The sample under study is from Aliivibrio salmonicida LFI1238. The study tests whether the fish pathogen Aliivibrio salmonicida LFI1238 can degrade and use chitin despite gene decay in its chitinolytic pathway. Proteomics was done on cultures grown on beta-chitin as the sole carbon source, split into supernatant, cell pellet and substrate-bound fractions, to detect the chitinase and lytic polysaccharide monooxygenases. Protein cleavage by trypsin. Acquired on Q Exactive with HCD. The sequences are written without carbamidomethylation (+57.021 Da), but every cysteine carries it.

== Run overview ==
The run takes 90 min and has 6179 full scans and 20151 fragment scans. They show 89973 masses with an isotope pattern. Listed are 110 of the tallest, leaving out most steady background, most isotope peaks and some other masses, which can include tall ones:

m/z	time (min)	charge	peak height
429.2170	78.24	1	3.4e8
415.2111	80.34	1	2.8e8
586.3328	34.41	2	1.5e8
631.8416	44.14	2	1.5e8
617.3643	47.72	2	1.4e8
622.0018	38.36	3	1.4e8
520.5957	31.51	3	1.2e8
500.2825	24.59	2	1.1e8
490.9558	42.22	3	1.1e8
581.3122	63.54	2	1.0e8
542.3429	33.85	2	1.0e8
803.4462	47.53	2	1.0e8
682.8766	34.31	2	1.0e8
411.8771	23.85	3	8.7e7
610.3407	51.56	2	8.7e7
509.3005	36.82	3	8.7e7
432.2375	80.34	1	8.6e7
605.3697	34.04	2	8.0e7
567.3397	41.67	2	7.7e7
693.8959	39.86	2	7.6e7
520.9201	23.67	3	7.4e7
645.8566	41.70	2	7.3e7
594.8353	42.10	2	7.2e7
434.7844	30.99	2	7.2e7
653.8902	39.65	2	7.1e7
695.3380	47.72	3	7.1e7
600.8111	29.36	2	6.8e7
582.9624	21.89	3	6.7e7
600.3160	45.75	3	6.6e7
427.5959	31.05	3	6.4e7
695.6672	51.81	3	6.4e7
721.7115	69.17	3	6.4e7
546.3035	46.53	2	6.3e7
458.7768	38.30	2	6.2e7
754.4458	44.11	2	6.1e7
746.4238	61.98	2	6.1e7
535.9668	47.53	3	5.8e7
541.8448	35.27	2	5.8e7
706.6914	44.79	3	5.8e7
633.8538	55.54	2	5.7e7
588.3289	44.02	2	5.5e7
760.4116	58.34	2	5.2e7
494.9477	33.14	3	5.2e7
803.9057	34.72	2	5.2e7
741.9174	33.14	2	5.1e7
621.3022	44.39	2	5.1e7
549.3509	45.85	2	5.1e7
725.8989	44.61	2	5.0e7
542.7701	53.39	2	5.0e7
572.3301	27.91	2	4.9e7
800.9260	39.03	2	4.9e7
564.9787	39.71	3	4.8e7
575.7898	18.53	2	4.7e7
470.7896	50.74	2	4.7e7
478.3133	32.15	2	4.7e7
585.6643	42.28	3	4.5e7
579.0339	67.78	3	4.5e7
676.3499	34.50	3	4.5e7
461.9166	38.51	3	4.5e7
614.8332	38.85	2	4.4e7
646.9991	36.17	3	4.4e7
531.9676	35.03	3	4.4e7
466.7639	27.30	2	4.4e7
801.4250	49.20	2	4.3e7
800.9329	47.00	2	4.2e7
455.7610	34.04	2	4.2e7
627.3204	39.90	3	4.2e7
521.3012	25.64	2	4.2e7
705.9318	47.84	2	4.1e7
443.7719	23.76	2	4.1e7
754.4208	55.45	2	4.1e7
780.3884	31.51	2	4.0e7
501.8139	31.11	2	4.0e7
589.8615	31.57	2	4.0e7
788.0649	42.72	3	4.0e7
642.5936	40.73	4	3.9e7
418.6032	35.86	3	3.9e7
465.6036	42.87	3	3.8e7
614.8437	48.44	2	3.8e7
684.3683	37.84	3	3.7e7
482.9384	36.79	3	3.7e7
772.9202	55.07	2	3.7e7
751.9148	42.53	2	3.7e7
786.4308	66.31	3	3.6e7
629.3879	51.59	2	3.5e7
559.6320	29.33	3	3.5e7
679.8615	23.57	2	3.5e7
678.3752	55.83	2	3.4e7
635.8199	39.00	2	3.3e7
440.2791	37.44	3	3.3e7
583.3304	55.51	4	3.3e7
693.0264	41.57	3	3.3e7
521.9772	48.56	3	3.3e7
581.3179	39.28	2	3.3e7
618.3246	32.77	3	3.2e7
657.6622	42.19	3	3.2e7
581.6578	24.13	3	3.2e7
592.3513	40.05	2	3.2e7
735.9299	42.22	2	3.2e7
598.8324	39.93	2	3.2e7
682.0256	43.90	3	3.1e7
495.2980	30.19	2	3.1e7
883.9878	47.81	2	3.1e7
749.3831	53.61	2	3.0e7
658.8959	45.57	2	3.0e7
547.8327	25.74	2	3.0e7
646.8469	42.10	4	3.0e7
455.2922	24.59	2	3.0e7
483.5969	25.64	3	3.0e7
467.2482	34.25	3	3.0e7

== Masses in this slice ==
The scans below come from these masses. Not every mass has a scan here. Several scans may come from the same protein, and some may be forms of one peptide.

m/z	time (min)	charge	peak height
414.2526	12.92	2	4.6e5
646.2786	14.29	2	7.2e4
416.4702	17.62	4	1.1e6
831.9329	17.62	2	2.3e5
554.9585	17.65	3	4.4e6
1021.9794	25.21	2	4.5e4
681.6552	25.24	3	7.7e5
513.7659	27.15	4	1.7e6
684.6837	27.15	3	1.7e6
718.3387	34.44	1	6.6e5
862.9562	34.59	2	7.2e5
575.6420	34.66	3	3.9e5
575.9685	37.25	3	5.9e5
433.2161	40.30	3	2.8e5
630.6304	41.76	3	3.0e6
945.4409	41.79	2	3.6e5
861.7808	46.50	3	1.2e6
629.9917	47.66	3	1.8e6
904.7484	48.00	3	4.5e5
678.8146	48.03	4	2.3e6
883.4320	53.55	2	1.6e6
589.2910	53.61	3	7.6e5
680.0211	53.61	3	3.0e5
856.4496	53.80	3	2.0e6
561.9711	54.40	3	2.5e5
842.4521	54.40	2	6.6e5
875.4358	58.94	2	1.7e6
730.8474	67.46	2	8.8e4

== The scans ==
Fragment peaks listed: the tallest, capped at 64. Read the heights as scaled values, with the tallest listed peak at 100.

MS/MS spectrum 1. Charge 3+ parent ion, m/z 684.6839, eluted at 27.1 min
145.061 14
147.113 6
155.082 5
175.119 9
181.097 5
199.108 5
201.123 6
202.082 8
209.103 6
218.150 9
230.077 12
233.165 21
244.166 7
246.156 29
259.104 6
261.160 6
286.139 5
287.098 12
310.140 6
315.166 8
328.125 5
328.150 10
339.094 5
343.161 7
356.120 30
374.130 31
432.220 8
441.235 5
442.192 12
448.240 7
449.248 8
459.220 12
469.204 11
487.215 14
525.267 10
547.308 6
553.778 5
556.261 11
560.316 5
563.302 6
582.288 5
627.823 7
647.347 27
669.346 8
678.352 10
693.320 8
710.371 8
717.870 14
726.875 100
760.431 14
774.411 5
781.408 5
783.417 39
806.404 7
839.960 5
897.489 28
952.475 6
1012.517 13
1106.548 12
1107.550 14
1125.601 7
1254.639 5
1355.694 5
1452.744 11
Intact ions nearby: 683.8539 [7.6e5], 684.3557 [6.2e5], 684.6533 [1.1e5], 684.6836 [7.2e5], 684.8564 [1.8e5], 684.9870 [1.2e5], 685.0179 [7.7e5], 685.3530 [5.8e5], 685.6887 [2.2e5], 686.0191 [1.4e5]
Shortlist:
- SGGGDILPTELDHISKGEAR 99%
Identified fragments:
726.88 y13++
783.42 y14++
374.13 b5
356.12 b5-H2O
246.16 y2
897.49 y8
647.35 y6
760.43 y7
487.22 b6
717.87 y13-H2O++
145.06 b2
1012.52 y9
459.22 a6
230.08 int. GGD
287.10 int. GGGD
469.20 b6-H2O
1452.74 y13
556.26 int. PTELD
328.15 int. PTE
678.35 y12++
175.12 y1
202.08 b3
432.22 y4
669.35 y12-H2O++
315.17 int. KGE
693.32 int. PTELDH
449.25 y8++
343.16 int. GGDI
627.82 y11++
1125.60 y10
310.14 int. PTE-H2O
201.12 int. IS
259.10 b4
563.30 y10++
181.10 int. PT-H2O
286.14 int. GDI
441.24 int. LPTE
582.29 b7-H2O
839.96 y15++
199.11 int. PT
774.41 y14-H2O++
1254.64 y11
1355.69 y12
560.32 y5
Further peaks fit a co-eluting peptide: IFGPGNAYVTEAK, 2+, precursor 683.85. Ions: y1 147.11, y2 218.15, b2 261.16, y4 448.24, y5 547.31, y6 710.37, y7 781.41, y9 952.48, y11 1106.55

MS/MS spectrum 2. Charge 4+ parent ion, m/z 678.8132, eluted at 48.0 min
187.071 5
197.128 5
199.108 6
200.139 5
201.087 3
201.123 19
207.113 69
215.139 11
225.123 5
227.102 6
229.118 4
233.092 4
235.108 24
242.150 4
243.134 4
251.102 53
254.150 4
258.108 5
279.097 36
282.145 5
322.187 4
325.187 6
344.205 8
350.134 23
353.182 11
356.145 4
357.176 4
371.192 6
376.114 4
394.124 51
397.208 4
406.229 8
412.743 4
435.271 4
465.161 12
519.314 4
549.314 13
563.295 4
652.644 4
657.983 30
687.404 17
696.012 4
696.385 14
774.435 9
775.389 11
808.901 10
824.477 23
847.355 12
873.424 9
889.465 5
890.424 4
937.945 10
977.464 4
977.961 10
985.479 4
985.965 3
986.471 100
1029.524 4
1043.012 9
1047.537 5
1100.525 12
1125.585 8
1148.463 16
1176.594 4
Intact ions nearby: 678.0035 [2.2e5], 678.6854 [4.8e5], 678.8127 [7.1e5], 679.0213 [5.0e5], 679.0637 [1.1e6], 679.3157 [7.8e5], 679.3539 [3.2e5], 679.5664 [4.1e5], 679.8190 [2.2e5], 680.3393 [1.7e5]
Shortlist:
- YADYDIPEEYRGDWDKFNLFR 99%
Identified fragments:
986.47 y15++
207.11 a2
251.10 int. DY-CO
394.12 int. DYD
279.10 int. DY
657.98 y15+++
235.11 b2
350.13 b3
824.48 y6
201.12 int. DI-CO
696.39 y5
549.31 y4
1100.53 y17++
465.16 int. ADYD
977.96 y15-NH3++
808.90 y12++
937.95 y14++
1043.01 y16++
873.42 y13++
1125.59 y8
227.10 int. PE
199.11 int. PE-CO
187.07 int. AD
229.12 int. DI
412.74 y6++
977.46 y15-H2O++
356.15 int. PEE
322.19 y2
435.27 y3
563.30 y8++

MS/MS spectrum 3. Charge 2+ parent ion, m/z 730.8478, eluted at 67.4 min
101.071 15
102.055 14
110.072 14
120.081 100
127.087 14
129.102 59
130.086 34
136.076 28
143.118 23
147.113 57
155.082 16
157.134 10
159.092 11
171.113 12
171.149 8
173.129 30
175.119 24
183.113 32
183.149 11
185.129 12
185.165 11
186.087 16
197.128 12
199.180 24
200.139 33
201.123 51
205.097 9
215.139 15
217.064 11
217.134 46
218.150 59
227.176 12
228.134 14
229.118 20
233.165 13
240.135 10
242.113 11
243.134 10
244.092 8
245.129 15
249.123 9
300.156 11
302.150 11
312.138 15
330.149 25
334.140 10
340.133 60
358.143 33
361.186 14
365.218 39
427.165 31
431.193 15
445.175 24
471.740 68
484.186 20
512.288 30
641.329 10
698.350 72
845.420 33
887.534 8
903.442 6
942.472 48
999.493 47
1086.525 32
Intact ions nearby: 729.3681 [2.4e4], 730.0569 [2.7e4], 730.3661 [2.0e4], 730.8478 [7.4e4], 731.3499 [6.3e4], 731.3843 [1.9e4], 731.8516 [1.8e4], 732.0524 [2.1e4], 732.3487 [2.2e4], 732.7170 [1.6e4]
Shortlist:
- CTISGPFGEFFAK 99%
Identified fragments:
120.08 imm. F
698.35 y6
471.74 y8++
218.15 y2
129.10 y1-H2O
147.11 y1
201.12 y2-NH3
942.47 y8
999.49 y9
217.13 int. PF-CO
365.22 y3
130.09 y1-NH3
845.42 y7
200.14 y2-H2O
1086.53 y10
512.29 y4
155.08 int. GP
215.14 int. TI
245.13 int. PF
431.19 int. PFGE
127.09 int. GP-CO
102.06 imm. E
197.13 int. TI-H2O
242.11 int. SGP
302.15 int. GPF
641.33 y5
334.14 int. FGE
205.10 int. FG

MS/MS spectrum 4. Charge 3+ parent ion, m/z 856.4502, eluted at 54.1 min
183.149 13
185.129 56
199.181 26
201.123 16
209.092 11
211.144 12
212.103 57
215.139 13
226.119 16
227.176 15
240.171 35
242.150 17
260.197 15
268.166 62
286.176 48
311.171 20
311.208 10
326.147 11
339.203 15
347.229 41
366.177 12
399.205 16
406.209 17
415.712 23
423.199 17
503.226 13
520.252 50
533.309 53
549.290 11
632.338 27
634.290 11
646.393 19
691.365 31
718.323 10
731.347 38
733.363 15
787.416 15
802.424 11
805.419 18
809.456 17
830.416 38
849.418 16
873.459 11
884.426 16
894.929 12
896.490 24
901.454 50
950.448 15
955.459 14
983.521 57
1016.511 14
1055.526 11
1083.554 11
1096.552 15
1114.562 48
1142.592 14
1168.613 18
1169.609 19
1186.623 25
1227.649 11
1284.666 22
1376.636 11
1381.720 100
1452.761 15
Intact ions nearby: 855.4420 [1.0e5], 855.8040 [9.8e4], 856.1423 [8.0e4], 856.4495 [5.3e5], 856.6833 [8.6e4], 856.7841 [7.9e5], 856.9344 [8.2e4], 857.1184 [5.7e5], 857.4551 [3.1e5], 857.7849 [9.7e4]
Shortlist:
- IATPPPNNPNVAPGIMSSYIWSLK 99%
Identified fragments:
1381.72 y12
268.17 b3-H2O
212.10 int. PN
983.52 y8
185.13 b2
533.31 y4
520.25 int. PPPNN
1114.56 y9
286.18 b3
347.23 y3
1186.62 b12
896.49 y7
1284.67 y11
311.17 int. PNV
646.39 y5
1169.61 b12-H2O M+1
805.42 b8
1168.61 b12-H2O
809.46 y6
423.20 int. PPNN
406.21 int. PPPN
399.21 int. PGIM
201.12 int. SL
226.12 int. APG
339.20 int. APGI
1096.55 y9-H2O
787.42 b8-H2O
260.20 y2
1452.76 y13
1016.51 b10
326.15 int. PNN
873.46 y16-NH3++
1227.65 y10

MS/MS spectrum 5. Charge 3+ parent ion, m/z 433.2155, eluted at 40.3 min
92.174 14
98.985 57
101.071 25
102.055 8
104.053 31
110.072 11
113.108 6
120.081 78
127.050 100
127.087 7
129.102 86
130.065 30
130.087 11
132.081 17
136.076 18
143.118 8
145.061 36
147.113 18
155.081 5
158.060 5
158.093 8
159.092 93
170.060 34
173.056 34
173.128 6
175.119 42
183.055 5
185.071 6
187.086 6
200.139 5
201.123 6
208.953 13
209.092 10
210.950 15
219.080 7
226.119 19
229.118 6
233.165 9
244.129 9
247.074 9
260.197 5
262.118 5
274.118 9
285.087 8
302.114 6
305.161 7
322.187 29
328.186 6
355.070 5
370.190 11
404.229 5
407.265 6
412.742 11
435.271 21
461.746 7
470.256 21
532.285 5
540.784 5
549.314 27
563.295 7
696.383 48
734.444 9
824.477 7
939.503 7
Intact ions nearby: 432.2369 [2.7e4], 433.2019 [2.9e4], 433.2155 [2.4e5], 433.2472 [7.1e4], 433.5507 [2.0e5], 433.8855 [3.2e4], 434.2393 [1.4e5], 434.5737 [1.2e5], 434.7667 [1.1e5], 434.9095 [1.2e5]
Against scan 2, this peptide measures about 1414.60 Da lighter. Recurring here: that scan's y2, y3, y4, y5, y6, y6++ and y8++.
Shortlist:
- GDWDKFNLFR 99%
Identified fragments:
159.09 imm. W
120.08 imm. F
696.38 y5
175.12 y1
145.06 a2
173.06 b2
322.19 y2
549.31 y4
470.26 y7++
435.27 y3
412.74 y6++
244.13 int. DK
274.12 int. DW-CO
158.09 y1-NH3
824.48 y6
939.50 y7
305.16 y2-NH3
563.30 y8++
461.75 y7-NH3++
302.11 int. DW
404.23 y6-NH3++
262.12 int. FN
532.29 y4-NH3

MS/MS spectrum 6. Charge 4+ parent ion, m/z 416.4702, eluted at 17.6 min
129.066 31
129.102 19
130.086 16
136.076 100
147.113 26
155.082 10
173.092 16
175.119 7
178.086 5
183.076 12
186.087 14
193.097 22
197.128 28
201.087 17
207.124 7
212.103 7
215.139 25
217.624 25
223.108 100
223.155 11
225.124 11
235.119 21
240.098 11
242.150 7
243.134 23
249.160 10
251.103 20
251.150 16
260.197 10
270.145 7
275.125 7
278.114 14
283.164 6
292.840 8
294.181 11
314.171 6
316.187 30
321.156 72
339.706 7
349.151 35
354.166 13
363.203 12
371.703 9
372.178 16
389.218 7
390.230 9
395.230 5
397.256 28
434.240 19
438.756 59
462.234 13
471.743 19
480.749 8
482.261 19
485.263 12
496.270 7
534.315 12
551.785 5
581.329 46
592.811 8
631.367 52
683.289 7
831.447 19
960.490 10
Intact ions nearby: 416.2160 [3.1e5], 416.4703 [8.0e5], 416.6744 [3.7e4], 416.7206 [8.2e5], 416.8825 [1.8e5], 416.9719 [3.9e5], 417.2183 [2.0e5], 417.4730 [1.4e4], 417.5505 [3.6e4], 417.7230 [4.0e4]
Shortlist:
- AGGYIQIEAEPHHIK 99%
Identified fragments:
136.08 imm. Y
321.16 a4
631.37 y5
349.15 b4
129.07 b2
316.19 y5++
397.26 y3
147.11 y1
434.24 a5
471.74 y8-H2O++
129.10 y1-H2O
831.45 y7
130.09 y1-NH3
372.18 int. PHH
278.11 int. GGY
186.09 b3
462.23 b5
534.32 y4
485.26 int. PHHI
960.49 y8
260.20 y2
371.70 y6-H2O++
480.75 y8++
592.81 y10-NH3++
314.17 int. IEA

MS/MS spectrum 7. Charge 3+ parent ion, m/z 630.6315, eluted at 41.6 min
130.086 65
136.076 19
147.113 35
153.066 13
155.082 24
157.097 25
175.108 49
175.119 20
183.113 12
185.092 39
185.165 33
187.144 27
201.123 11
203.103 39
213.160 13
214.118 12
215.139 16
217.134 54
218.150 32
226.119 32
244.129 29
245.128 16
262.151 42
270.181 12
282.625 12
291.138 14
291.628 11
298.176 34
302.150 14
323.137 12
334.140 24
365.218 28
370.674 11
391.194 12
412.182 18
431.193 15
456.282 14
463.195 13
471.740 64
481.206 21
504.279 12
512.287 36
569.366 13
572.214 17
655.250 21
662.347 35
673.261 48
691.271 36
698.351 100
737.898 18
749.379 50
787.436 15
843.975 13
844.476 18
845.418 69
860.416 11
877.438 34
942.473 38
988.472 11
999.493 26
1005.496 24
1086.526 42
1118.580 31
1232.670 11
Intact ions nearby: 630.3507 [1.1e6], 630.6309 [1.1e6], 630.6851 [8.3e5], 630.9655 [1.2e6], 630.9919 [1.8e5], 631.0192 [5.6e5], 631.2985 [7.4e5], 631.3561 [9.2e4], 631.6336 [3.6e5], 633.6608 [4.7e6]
Compared with scan 3, the neutral mass is about 429.19 Da heavier. The peaks in common include scan 3's y3, y4, y6, y7, y8, y8++, y9 and y10.
Shortlist:
- EGDKCTISGPFGEFFAK 99%
Identified fragments:
698.35 y6
845.42 y7
130.09 y1-NH3
471.74 y8++
673.26 b6-H2O
1086.53 y10
942.47 y8
512.29 y4
691.27 b6
147.11 y1
218.15 y2
365.22 y3
999.49 y9
334.14 int. FGE
481.21 int. FGEF
412.18 b4-H2O
572.21 b5-H2O
431.19 int. PFGE
302.15 int. GPF
183.11 y3++
201.12 y2-NH3
Further peaks fit a co-eluting peptide: TTLVDKLLQQSGTLESR, 3+, precursor 630.35. Ions: y1 175.12, b2 203.10, y2 262.15, y3 391.19, y4 504.28, y6 662.35, y7 749.38, y8 877.44, y9 1005.50, y10 1118.58

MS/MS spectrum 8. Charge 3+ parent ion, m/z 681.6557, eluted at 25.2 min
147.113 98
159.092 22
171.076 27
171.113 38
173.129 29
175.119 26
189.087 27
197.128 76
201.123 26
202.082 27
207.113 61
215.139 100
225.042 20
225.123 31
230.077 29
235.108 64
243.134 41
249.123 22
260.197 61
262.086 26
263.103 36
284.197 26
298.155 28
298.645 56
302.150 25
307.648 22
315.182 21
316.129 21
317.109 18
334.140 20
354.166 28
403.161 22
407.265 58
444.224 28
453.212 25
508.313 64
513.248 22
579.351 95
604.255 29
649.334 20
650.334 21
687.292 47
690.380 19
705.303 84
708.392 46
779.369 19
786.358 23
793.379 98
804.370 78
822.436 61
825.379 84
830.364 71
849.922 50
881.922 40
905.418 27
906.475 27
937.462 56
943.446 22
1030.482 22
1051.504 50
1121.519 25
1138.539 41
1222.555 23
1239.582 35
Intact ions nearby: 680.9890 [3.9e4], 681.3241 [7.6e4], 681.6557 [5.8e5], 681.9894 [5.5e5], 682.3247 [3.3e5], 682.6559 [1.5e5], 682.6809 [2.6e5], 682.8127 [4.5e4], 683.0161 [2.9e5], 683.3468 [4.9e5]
Shortlist:
- KWECTVTSNDNEATFIK 99%
Identified fragments:
147.11 y1
579.35 y5
705.30 b5
804.37 b6
508.31 y4
260.20 y2
822.44 y7
407.27 y3
937.46 y8
1051.50 y9
687.29 b5-H2O
708.39 y6
1138.54 y10
1239.58 y11
230.08 int. ND
604.26 b4
173.13 int. TV-CO
298.16 b2-NH3
444.22 b3
171.08 int. TS-H2O
202.08 int. SN
189.09 int. TS
905.42 b7
201.12 int. TV
262.09 int. CT
453.21 b7++
1121.52 y10-NH3
786.36 b6-H2O
1222.56 y11-NH3
249.12 int. TF
159.09 imm. W
315.18 b2
316.13 int. WE
690.38 y6-H2O
317.11 int. SND
Further peaks fit a co-eluting peptide: DFASIDNAPEER, 2+, precursor 682.31. Ions: y1 175.12, b2 263.10, b3 334.14, y7 830.36, y8 943.45, y9 1030.48

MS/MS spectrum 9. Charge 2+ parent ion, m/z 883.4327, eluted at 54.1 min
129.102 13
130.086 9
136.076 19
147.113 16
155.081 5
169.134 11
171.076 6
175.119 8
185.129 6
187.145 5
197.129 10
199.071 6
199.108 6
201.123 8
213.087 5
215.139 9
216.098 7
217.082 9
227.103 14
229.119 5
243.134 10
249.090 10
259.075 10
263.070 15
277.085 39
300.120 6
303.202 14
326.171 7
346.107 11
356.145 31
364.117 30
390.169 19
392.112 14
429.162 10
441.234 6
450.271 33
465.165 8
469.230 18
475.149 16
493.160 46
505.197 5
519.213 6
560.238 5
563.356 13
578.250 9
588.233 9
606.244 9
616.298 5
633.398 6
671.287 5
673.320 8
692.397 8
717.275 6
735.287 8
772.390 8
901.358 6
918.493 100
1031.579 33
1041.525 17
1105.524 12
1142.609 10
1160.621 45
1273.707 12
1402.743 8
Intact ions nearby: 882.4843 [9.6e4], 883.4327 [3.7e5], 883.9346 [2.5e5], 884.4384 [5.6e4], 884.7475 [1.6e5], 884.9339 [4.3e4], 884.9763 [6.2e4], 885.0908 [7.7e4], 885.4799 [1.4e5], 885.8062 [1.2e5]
Shortlist:
- TDM[+15.9949]EIELPEEIFGVK 99%
Identified fragments:
918.49 y8
493.16 b4
1160.62 y10
277.09 int. M[+15.9949]E
1031.58 y9
450.27 y4
356.15 int. PEE
364.12 b3
390.17 int. M[+15.9949]EI
469.23 int. ELPE
475.15 b4-H2O
147.11 y1
263.07 int. DM[+15.9949]
303.20 y3
227.10 int. PE
392.11 int. DM[+15.9949]E
129.10 y1-H2O
563.36 y5
1273.71 y11
346.11 b3-H2O
243.13 int. EI
259.08 int. M[+15.9949]E-H2O
1142.61 y10-H2O
249.09 int. M[+15.9949]E-CO
429.16 b4-CH4SO
606.24 b5
215.14 int. EI-CO
578.25 a5
588.23 b5-H2O
130.09 y1-NH3
217.08 b2
735.29 b6
673.32 int. PEEIFG
1402.74 y12
692.40 y6
465.17 a4
199.11 int. PE-CO
717.28 b6-H2O
300.12 b3-CH4SO
199.07 b2-H2O
519.21 int. M[+15.9949]EIE
671.29 b6-CH4SO
616.30 int. PEEIF
505.20 int. DM[+15.9949]EI

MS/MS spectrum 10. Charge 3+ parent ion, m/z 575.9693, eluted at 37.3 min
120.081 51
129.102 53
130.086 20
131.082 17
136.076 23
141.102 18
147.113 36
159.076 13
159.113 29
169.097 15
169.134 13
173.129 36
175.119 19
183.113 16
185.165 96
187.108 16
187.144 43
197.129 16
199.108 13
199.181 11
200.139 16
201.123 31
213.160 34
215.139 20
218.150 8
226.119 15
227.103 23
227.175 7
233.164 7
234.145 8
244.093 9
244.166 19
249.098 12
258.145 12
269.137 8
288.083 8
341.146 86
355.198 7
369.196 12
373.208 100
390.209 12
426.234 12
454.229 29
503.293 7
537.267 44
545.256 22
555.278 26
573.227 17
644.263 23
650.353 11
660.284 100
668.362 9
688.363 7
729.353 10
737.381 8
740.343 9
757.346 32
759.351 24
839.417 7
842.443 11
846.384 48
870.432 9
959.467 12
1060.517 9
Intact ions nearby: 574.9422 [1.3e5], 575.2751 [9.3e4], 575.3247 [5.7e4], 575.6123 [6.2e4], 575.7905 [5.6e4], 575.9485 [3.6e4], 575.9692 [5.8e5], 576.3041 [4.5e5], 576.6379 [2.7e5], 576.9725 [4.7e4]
Shortlist:
- LVPAGDITISVN[+0.9840]GDPEK 99%
Identified fragments:
660.28 y6
373.21 y3
185.17 a2
341.15 int. PAGD
129.10 y1-H2O
846.38 y8
147.11 y1
213.16 b2
454.23 int. PAGDI
555.28 int. PAGDIT
759.35 y7
545.26 y5
130.09 y1-NH3
187.11 y3++
226.12 int. PAG
258.15 y2-H2O
959.47 y9
244.09 int. AGD
1060.52 y10
288.08 int. N[+0.9840]GD
355.20 y3-H2O

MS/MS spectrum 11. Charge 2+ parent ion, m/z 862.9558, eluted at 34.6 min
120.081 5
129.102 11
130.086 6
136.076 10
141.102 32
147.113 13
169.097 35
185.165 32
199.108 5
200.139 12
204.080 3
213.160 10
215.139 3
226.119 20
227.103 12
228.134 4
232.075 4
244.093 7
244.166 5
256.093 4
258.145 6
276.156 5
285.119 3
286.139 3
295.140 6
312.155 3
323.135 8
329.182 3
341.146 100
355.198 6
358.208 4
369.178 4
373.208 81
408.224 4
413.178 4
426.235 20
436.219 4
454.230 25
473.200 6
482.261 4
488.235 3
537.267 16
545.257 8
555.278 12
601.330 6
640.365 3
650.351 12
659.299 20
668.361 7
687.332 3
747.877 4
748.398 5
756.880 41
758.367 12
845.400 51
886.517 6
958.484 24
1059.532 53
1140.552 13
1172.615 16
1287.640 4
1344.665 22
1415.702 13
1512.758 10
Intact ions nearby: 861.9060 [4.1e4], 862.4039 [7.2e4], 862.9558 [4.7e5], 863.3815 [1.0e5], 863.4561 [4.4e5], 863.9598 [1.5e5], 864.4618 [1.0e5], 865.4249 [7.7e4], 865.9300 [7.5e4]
Against scan 10, the neutral mass is about 0.99 Da lighter. Shared peaks include that scan's b2, y1, y3 and y5. Shifted by that mass: scan 10's y6 to 659.30, y7 to 758.37, y8 to 845.40, y9 to 958.48, y10 to 1059.53.
Shortlist:
- LVPAGDITISVNGDPEK 99%
Identified fragments:
341.15 int. PAGD
373.21 y3
1059.53 y10
845.40 y8
756.88 y15++
169.10 int. PA
141.10 int. PA-CO
185.17 a2
454.23 int. PAGDI
958.48 y9
1344.67 y13
659.30 y6
226.12 int. PAG
1172.62 y11
1415.70 y14
147.11 y1
758.37 y7
555.28 int. PAGDIT
227.10 int. PE
129.10 y1-H2O
213.16 b2
1512.76 y15
545.26 y5
244.09 int. AGD
130.09 y1-NH3
258.15 y2-H2O
355.20 y3-H2O
199.11 int. PE-CO
276.16 y2
1287.64 y12
747.88 y15-H2O++
286.14 int. GDI
215.14 int. IT
488.24 y4

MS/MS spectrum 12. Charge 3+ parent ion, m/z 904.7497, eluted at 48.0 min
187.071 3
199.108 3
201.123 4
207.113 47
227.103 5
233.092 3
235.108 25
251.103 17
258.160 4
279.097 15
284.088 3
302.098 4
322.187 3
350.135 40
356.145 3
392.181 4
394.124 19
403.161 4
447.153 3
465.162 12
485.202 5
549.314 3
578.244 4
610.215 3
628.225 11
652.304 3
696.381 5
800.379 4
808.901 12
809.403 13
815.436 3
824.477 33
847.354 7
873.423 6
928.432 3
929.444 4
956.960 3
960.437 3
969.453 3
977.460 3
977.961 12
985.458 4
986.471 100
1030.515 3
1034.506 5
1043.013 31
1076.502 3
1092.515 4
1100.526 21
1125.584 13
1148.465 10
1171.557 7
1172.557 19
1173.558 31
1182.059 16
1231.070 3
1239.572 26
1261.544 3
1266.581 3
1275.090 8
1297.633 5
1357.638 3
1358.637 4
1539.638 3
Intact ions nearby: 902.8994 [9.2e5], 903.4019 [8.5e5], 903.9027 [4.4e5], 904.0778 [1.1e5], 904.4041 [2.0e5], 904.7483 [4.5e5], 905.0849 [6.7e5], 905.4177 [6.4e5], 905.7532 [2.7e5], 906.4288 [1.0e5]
The same neutral mass as scan 2, in a different charge state and at about the same time. Shared peaks include scan 2's y5, y6, y8, y12++, y13++, y15++, y16++ and y17++.
Shortlist:
- YADYDIPEEYRGDWDKFNLFR 99%
Identified fragments:
986.47 y15++
207.11 a2
350.14 b3
824.48 y6
1043.01 y16++
1239.57 y19++
235.11 b2
1100.53 y17++
394.12 int. DYD
251.10 int. DY-CO
1182.06 y18++
279.10 int. DY
809.40 y12++ M+1
1125.58 y8
465.16 int. ADYD
977.96 y15-NH3++
808.90 y12++
628.23 b5
1275.09 y20++
873.42 y13++
696.38 y5
1297.63 y10
1034.51 y16-NH3++
227.10 int. PE
392.18 int. YDI
322.19 y2
610.22 b5-H2O
356.15 int. PEE
977.46 y15-H2O++
549.31 y4
1266.58 y20-NH3++
199.11 int. PE-CO
187.07 int. AD

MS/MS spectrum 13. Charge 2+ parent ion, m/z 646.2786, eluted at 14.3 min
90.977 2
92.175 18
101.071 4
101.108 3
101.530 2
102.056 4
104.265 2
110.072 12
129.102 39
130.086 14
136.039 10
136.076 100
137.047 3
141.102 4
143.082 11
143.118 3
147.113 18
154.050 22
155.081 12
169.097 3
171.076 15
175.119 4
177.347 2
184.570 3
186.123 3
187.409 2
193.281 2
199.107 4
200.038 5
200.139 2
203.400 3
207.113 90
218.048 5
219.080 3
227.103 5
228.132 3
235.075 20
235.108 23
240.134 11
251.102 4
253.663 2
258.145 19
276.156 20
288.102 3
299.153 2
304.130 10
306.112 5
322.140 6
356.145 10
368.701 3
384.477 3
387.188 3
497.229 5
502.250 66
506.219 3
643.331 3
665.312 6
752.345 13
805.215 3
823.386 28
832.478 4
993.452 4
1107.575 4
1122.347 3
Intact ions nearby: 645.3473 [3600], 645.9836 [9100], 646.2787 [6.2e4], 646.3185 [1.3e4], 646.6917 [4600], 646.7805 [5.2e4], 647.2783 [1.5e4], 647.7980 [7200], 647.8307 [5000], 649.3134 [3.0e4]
Shortlist:
- AYSM[+15.9949]ASYPEEK 99%
Identified fragments:
136.08 imm. Y
207.11 a2
502.25 y4
129.10 y1-H2O
823.39 y7
235.11 b2
276.16 y2
235.08 int. SM[+15.9949]
258.15 y2-H2O
147.11 y1
130.09 y1-NH3
752.35 y6
304.13 b3-H2O
356.15 int. PEE
665.31 y5
322.14 b3
227.10 int. PE
306.11 int. SM[+15.9949]A
102.06 imm. E
993.45 y9-CH4SO
251.10 int. YS
199.11 int. PE-CO
387.19 y3-H2O
219.08 int. M[+15.9949]A
101.11 imm. K
288.10 int. SM[+15.9949]A-H2O

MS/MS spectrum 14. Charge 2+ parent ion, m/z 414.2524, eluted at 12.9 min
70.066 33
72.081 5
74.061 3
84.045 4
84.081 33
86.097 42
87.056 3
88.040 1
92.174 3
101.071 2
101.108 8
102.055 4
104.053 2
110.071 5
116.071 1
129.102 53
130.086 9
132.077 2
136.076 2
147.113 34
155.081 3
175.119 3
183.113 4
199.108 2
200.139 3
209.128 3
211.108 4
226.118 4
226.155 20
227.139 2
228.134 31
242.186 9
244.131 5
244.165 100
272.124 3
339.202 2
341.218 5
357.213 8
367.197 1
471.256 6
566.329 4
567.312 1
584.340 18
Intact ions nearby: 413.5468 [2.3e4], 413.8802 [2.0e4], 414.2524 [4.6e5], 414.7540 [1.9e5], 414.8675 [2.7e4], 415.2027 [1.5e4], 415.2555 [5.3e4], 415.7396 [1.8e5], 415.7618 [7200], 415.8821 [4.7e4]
Shortlist:
- SGLVNLPK 65%
- LNLKDPK 15%
- something unlisted 20%
More than one sequence is compatible with the scan.
Identified fragments under the best match:
244.17 y2
129.10 y1-H2O
86.10 imm. L/I
147.11 y1
84.08 imm. K-NH3
70.07 imm. P
228.13 int. NL
226.16 y2-H2O
584.34 b6
130.09 y1-NH3
101.11 imm. K
357.21 b4
471.26 b5
72.08 imm. V
566.33 b6-H2O
200.14 int. NL-CO
87.06 imm. N
339.20 b4-H2O
227.14 y2-NH3
567.31 b6-NH3

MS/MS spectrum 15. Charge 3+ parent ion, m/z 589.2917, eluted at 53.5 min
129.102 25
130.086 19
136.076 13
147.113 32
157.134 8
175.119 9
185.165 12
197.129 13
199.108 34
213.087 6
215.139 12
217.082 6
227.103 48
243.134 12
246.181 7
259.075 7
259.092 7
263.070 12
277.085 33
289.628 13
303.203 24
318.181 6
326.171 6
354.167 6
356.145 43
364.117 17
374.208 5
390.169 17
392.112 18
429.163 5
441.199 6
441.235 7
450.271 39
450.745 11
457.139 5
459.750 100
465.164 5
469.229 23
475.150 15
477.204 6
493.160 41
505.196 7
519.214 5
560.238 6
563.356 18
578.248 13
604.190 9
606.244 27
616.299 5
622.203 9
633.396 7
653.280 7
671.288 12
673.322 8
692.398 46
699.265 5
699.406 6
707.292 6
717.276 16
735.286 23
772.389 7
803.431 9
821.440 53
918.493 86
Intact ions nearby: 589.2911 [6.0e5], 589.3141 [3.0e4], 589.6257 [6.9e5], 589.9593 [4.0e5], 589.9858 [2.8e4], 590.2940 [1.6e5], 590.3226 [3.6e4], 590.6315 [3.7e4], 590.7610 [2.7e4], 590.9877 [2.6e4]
Same neutral mass as scan 9, at another charge. Recurring here: that scan's b5, b6, y1, y3, y4, y5, y6 and y8.
Shortlist:
- TDM[+15.9949]EIELPEEIFGVK 99%
Identified fragments:
459.75 y8++
918.49 y8
821.44 y7
227.10 int. PE
692.40 y6
356.15 int. PEE
493.16 b4
450.27 y4
199.11 int. PE-CO
277.09 int. M[+15.9949]E
147.11 y1
606.24 b5
129.10 y1-H2O
303.20 y3
735.29 b6
469.23 int. ELPE
130.09 y1-NH3
392.11 int. DM[+15.9949]E
563.36 y5
390.17 int. M[+15.9949]EI
364.12 b3
717.28 b6-H2O
475.15 b4-H2O
578.25 a5
243.13 int. EI
671.29 b6-CH4SO
215.14 int. EI-CO
263.07 int. DM[+15.9949]
450.75 y8-H2O++
803.43 y7-H2O
673.32 int. PEEIFG
246.18 y2
259.08 int. M[+15.9949]E-H2O
505.20 int. DM[+15.9949]EI
259.09 int. EE
217.08 b2
707.29 a6
318.18 int. IFG
429.16 b4-CH4SO
519.21 int. M[+15.9949]EIE
465.16 a4
616.30 int. PEEIF

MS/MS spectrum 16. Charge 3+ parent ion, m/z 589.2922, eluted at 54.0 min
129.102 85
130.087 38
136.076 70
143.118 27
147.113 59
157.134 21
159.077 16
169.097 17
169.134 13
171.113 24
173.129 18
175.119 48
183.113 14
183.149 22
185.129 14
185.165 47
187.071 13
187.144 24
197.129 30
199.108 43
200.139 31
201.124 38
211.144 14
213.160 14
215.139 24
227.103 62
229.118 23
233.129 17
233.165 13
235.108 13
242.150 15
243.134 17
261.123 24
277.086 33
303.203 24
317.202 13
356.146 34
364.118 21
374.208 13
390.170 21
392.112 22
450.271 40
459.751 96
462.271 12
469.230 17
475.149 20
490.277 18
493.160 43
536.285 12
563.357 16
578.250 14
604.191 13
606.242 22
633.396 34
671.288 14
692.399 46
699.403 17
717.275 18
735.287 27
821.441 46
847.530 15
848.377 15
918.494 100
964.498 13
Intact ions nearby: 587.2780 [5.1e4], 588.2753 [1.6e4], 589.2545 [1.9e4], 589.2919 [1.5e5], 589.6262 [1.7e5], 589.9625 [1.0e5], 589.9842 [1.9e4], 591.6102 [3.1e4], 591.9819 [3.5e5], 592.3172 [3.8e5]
Same precursor as scan 15. Shared peaks include scan 15's y1, y3, y4, y5, y6, y7, y8 and y8++.
Shortlist:
- TDM[+15.9949]EIELPEEIFGVK 99%
Identified fragments:
918.49 y8
459.75 y8++
129.10 y1-H2O
147.11 y1
692.40 y6
821.44 y7
493.16 b4
450.27 y4
130.09 y1-NH3
356.15 int. PEE
735.29 b6
303.20 y3
606.24 b5
392.11 int. DM[+15.9949]E
364.12 b3
390.17 int. M[+15.9949]EI
475.15 b4-H2O
717.28 b6-H2O
469.23 int. ELPE
563.36 y5
848.38 b7
578.25 a5
671.29 b6-CH4SO

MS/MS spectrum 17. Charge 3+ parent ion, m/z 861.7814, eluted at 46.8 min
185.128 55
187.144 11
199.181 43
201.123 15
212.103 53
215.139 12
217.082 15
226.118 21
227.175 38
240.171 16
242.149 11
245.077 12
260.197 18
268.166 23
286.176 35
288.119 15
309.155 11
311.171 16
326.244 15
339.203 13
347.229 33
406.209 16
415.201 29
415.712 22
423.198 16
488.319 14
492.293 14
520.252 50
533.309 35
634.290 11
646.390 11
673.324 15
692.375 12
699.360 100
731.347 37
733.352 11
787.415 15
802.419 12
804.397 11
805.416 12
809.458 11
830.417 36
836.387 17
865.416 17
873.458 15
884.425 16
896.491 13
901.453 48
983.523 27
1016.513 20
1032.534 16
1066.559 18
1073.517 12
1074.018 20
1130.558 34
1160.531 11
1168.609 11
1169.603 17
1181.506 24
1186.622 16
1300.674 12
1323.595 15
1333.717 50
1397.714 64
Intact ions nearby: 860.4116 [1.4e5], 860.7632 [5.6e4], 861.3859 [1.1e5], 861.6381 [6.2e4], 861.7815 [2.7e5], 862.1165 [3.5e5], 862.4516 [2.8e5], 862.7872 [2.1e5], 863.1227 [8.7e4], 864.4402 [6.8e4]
Against scan 4, this peptide measures about 15.99 Da heavier. The peaks in common include that scan's b12, y2, y3, y4, y5, y6, y7 and y8. Moved by the same mass: scan 4's y9 to 1130.56, y11 to 1300.67, y12 to 1397.71.
Shortlist:
- IATPPPNNPNVAPGIM[+15.9949]SSYIWSLK 99%
Identified fragments:
699.36 y12++
1397.71 y12
185.13 b2
520.25 int. PPPNN
1333.72 y12-CH4SO
533.31 y4
286.18 b3
1130.56 y9
347.23 y3
415.20 int. PGIM[+15.9949]
983.52 y8
268.17 b3-H2O
226.12 int. APG
1016.51 b10
260.20 y2
1066.56 y9-CH4SO
1169.60 b12-NH3
311.17 int. PNV
423.20 int. PPNN
1186.62 b12
406.21 int. PPPN
787.42 b8-H2O
896.49 y7
339.20 int. APGI
805.42 b8
1300.67 y11
309.16 int. PPN
809.46 y6
1168.61 b12-H2O
646.39 y5
634.29 int. PPNNPN

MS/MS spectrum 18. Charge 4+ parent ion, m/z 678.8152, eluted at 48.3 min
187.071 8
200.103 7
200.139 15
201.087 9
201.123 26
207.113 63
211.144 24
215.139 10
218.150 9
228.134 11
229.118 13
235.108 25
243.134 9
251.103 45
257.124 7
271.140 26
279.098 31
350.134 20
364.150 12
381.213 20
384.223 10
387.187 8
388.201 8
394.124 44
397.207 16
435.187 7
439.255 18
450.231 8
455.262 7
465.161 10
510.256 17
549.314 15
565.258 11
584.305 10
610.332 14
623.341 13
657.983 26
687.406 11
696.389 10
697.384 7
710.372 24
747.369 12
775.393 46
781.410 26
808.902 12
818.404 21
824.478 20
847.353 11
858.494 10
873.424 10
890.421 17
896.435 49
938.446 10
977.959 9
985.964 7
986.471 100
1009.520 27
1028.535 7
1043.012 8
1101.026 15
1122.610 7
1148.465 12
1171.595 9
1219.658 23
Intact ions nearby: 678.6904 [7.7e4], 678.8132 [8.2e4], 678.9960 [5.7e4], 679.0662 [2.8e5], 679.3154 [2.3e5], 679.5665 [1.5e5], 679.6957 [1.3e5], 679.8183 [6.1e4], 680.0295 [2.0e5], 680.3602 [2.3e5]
The same neutral mass as scan 12, at another charge and at about the same time. Recurring here: that scan's b3, y4, y5, y6, y12++, y13++, y15++ and y16++.
Shortlist:
- YADYDIPEEYRGDWDKFNLFR 90%
Identified fragments:
986.47 y15++
207.11 a2
394.12 int. DYD
657.98 y15+++
235.11 b2
824.48 y6
350.13 b3
549.31 y4
808.90 y12++
465.16 int. ADYD
696.39 y5
873.42 y13++
977.96 y15-NH3++
1043.01 y16++

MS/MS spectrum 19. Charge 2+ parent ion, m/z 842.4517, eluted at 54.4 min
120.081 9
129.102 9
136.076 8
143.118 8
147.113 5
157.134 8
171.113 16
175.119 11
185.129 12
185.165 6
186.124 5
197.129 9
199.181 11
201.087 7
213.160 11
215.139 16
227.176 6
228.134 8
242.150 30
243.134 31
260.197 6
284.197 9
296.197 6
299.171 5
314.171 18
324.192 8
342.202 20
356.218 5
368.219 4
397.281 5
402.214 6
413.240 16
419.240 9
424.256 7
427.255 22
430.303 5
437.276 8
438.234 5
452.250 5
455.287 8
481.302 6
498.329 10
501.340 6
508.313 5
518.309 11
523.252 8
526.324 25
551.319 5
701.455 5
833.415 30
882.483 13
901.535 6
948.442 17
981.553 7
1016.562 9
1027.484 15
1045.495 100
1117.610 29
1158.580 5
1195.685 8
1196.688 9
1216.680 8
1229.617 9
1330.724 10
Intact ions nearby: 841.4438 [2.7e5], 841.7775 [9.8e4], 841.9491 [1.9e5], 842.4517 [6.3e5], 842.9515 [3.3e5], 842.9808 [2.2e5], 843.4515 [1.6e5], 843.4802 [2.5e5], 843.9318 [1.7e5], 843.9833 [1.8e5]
Shortlist:
- ELVLAIPDGEEVPFR 99%
Identified fragments:
1045.50 y9
243.13 b2
833.42 y7
526.32 b5
342.20 b3
948.44 y8
215.14 a2
1027.48 y9-H2O
185.13 int. LA
213.16 int. LV
518.31 y4
175.12 y1
498.33 a5
419.24 y3
284.20 int. VLA
120.08 imm. F
197.13 int. VP
1229.62 y11
523.25 y9++
324.19 b3-H2O
437.28 b4-H2O
455.29 b4
157.13 int. LA-CO
185.17 int. LV-CO
402.21 y3-NH3
508.31 b5-H2O
1158.58 y10
397.28 int. LVLA
Further peaks fit a co-eluting peptide: GLALNVTDAESIAAVLK, 2+, precursor 842.98. Ions: y1 147.11, b2 171.11, b3 242.15, y2 260.20, y4 430.30, y5 501.34, y7 701.46, y9 901.54, y10 1016.56, y11 1117.61, y12 1216.68, y13 1330.72

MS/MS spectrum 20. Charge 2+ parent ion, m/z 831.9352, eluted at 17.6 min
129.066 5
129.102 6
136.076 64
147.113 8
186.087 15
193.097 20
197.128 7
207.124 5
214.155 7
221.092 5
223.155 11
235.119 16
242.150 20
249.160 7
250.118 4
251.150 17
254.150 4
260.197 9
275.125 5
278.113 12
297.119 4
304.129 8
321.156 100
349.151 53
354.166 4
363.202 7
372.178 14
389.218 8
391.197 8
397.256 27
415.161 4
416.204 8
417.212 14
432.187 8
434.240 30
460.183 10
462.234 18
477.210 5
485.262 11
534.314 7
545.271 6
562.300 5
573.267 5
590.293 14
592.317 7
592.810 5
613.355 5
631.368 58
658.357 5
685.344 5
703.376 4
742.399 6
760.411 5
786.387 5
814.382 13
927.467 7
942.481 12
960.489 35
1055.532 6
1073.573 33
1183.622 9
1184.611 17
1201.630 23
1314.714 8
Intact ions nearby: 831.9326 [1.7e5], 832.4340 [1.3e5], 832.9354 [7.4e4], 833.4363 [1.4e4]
Same neutral mass as scan 6, in a different charge state and at about the same time. The peaks in common include scan 6's b4, b5, y1, y2, y3, y4, y5 and y8.
Shortlist:
- AGGYIQIEAEPHHIK 99%
Identified fragments:
321.16 a4
136.08 imm. Y
631.37 y5
349.15 b4
960.49 y8
1073.57 y9
434.24 a5
397.26 y3
1201.63 y10
242.15 int. IQ
193.10 int. GY-CO
462.23 b5
1184.61 y10-NH3
251.15 int. HI
235.12 int. PH
186.09 b3
372.18 int. PHH
590.29 b6
942.48 y8-H2O
278.11 int. GGY
485.26 int. PHHI
223.16 int. HI-CO
1183.62 y10-H2O
260.20 y2
147.11 y1
1314.71 y11
391.20 int. GGYI
592.32 y10-H2O++
214.16 int. IQ-CO
534.31 y4
742.40 y6-H2O
129.10 y1-H2O
275.13 int. HH
573.27 b6-NH3
221.09 int. GY
129.07 b2
562.30 a6
760.41 y6
207.12 int. PH-CO
592.81 y10-NH3++
703.38 b7

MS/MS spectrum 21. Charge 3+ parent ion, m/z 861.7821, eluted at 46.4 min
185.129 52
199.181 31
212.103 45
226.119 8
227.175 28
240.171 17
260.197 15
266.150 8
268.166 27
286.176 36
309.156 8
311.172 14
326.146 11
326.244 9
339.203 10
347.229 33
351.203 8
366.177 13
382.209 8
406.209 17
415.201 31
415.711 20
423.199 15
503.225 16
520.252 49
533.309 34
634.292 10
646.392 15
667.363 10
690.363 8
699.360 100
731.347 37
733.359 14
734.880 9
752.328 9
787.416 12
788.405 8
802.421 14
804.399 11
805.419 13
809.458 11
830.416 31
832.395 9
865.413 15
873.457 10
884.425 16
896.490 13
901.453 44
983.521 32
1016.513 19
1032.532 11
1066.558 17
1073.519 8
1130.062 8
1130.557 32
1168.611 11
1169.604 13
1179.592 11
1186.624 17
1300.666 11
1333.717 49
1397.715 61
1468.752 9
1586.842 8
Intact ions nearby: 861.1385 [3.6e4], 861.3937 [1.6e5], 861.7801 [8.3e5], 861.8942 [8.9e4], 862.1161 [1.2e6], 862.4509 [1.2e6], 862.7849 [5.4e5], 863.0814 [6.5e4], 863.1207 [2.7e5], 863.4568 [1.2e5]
Same precursor as scan 17 and at about the same time. Shared peaks include that scan's y5, y6, y7, y8, y9, y11, y12 and y12++.
Shortlist:
- IATPPPNNPNVAPGIM[+15.9949]SSYIWSLK 99%
Identified fragments:
699.36 y12++
1397.72 y12
185.13 b2
1333.72 y12-CH4SO
520.25 int. PPPNN
212.10 int. PN
286.18 b3
533.31 y4
347.23 y3
983.52 y8
1130.56 y9
415.20 int. PGIM[+15.9949]
268.17 b3-H2O
1016.51 b10
406.21 int. PPPN
1066.56 y9-CH4SO
1186.62 b12
423.20 int. PPNN
260.20 y2
646.39 y5
311.17 int. PNV
1169.60 b12-NH3
896.49 y7
805.42 b8
787.42 b8-H2O
1168.61 b12-H2O
1300.67 y11
809.46 y6
326.15 int. PNN
667.36 y12-CH4SO++
339.20 int. APGI
634.29 int. PPNNPN
1468.75 y13
734.88 y13++
309.16 int. PPN
382.21 int. PNVA
226.12 int. APG

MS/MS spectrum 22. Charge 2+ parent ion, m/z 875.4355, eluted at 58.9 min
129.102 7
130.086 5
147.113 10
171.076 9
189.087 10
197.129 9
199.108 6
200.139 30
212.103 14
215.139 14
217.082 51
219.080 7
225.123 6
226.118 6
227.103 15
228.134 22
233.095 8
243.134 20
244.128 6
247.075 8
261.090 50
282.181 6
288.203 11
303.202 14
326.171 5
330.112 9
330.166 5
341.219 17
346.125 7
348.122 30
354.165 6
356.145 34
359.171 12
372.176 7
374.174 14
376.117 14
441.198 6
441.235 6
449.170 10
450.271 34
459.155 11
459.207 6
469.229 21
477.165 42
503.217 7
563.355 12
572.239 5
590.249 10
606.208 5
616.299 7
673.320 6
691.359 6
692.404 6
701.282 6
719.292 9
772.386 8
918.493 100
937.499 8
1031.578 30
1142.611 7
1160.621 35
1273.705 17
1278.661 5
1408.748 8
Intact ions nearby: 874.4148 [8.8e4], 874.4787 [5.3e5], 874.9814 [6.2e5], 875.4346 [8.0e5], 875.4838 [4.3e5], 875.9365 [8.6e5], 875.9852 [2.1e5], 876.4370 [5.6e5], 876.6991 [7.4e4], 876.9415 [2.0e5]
Relative to scan 9, this peptide measures about 15.99 Da lighter. Shared peaks include that scan's y3, y4, y5, y6, y8, y9, y10 and y11. Shifted by that mass: scan 9's b3 to 348.12, b4 to 477.17, b5 to 590.25, b6 to 719.29.
Shortlist:
- TDMEIELPEEIFGVK 99%
Identified fragments:
918.49 y8
217.08 b2
261.09 int. ME
477.17 b4
1160.62 y10
450.27 y4
356.15 int. PEE
348.12 b3
1031.58 y9
469.23 int. ELPE
243.13 int. EI
1273.71 y11
227.10 int. PE
215.14 int. EI-CO
303.20 y3
374.17 int. MEI
376.12 int. DME
563.36 y5
459.16 b4-H2O
147.11 y1
590.25 b5
449.17 a4
189.09 a2
719.29 b6
330.11 b3-H2O
233.10 int. ME-CO
247.08 int. DM
129.10 y1-H2O
616.30 int. PEEIF
372.18 int. EIE
503.22 int. MEIE
219.08 int. DM-CO
1142.61 y10-H2O
692.40 y6
199.11 int. PE-CO
225.12 int. EI-H2O
673.32 int. PEEIFG
354.17 int. EIE-H2O
701.28 b6-H2O
130.09 y1-NH3
572.24 b5-H2O
Further peaks fit a co-eluting peptide: NLLPNFIFVTNIESK, 2+, precursor 874.98. Ions: b2 228.13, b3 341.22, y6 691.36, y8 937.50, y12 1408.75

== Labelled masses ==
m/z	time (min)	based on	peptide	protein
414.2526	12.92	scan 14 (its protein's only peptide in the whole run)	SGLVNLPK (uncertain)	Binding-protein-dependent transport system inner membrane component (B6ER70), if the peptide is right (rests on one peptide)
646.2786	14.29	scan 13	AYSM[+15.9949]ASYPEEK	nqrF
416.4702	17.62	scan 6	AGGYIQIEAEPHHIK	nqrF
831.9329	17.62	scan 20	AGGYIQIEAEPHHIK	nqrF
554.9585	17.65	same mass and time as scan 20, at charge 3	AGGYIQIEAEPHHIK	nqrF
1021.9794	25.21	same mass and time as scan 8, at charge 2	KWECTVTSNDNEATFIK	nqrF
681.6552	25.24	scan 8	KWECTVTSNDNEATFIK	nqrF
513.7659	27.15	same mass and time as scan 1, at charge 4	SGGGDILPTELDHISKGEAR	nqrF
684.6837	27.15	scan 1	SGGGDILPTELDHISKGEAR	nqrF
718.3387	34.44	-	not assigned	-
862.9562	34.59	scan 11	LVPAGDITISVNGDPEK	nqrF
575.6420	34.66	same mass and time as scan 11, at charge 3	LVPAGDITISVNGDPEK	nqrF
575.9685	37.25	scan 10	LVPAGDITISVN[+0.9840]GDPEK	nqrF
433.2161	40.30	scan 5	GDWDKFNLFR	nqrF
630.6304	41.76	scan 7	EGDKCTISGPFGEFFAK	nqrF
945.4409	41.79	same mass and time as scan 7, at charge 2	EGDKCTISGPFGEFFAK	nqrF
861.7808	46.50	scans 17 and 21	IATPPPNNPNVAPGIM[+15.9949]SSYIWSLK	nqrF
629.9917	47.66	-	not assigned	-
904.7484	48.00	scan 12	YADYDIPEEYRGDWDKFNLFR	nqrF
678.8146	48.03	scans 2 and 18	YADYDIPEEYRGDWDKFNLFR	nqrF
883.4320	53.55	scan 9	TDM[+15.9949]EIELPEEIFGVK	nqrF
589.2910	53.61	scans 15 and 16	TDM[+15.9949]EIELPEEIFGVK	nqrF
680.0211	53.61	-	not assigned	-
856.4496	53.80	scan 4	IATPPPNNPNVAPGIMSSYIWSLK	nqrF
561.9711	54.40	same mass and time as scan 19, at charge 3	ELVLAIPDGEEVPFR	nqrF
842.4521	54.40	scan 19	ELVLAIPDGEEVPFR	nqrF
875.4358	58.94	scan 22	TDMEIELPEEIFGVK	nqrF
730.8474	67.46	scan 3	CTISGPFGEFFAK	nqrF

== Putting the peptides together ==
- Scans 1, 2, 3, 4, 5, 6, 7, 8, 9, 10, 11, 12, 13, 15, 16, 17, 18, 19, 20, 21 and 22: 12 peptides of Na(+)-translocating NADH-quinone reductase subunit F (nqrF, B6EIC8). These scans cover residues 29-45, 85-104, 117-199, 211-221 and 230-270 of its 408 residues.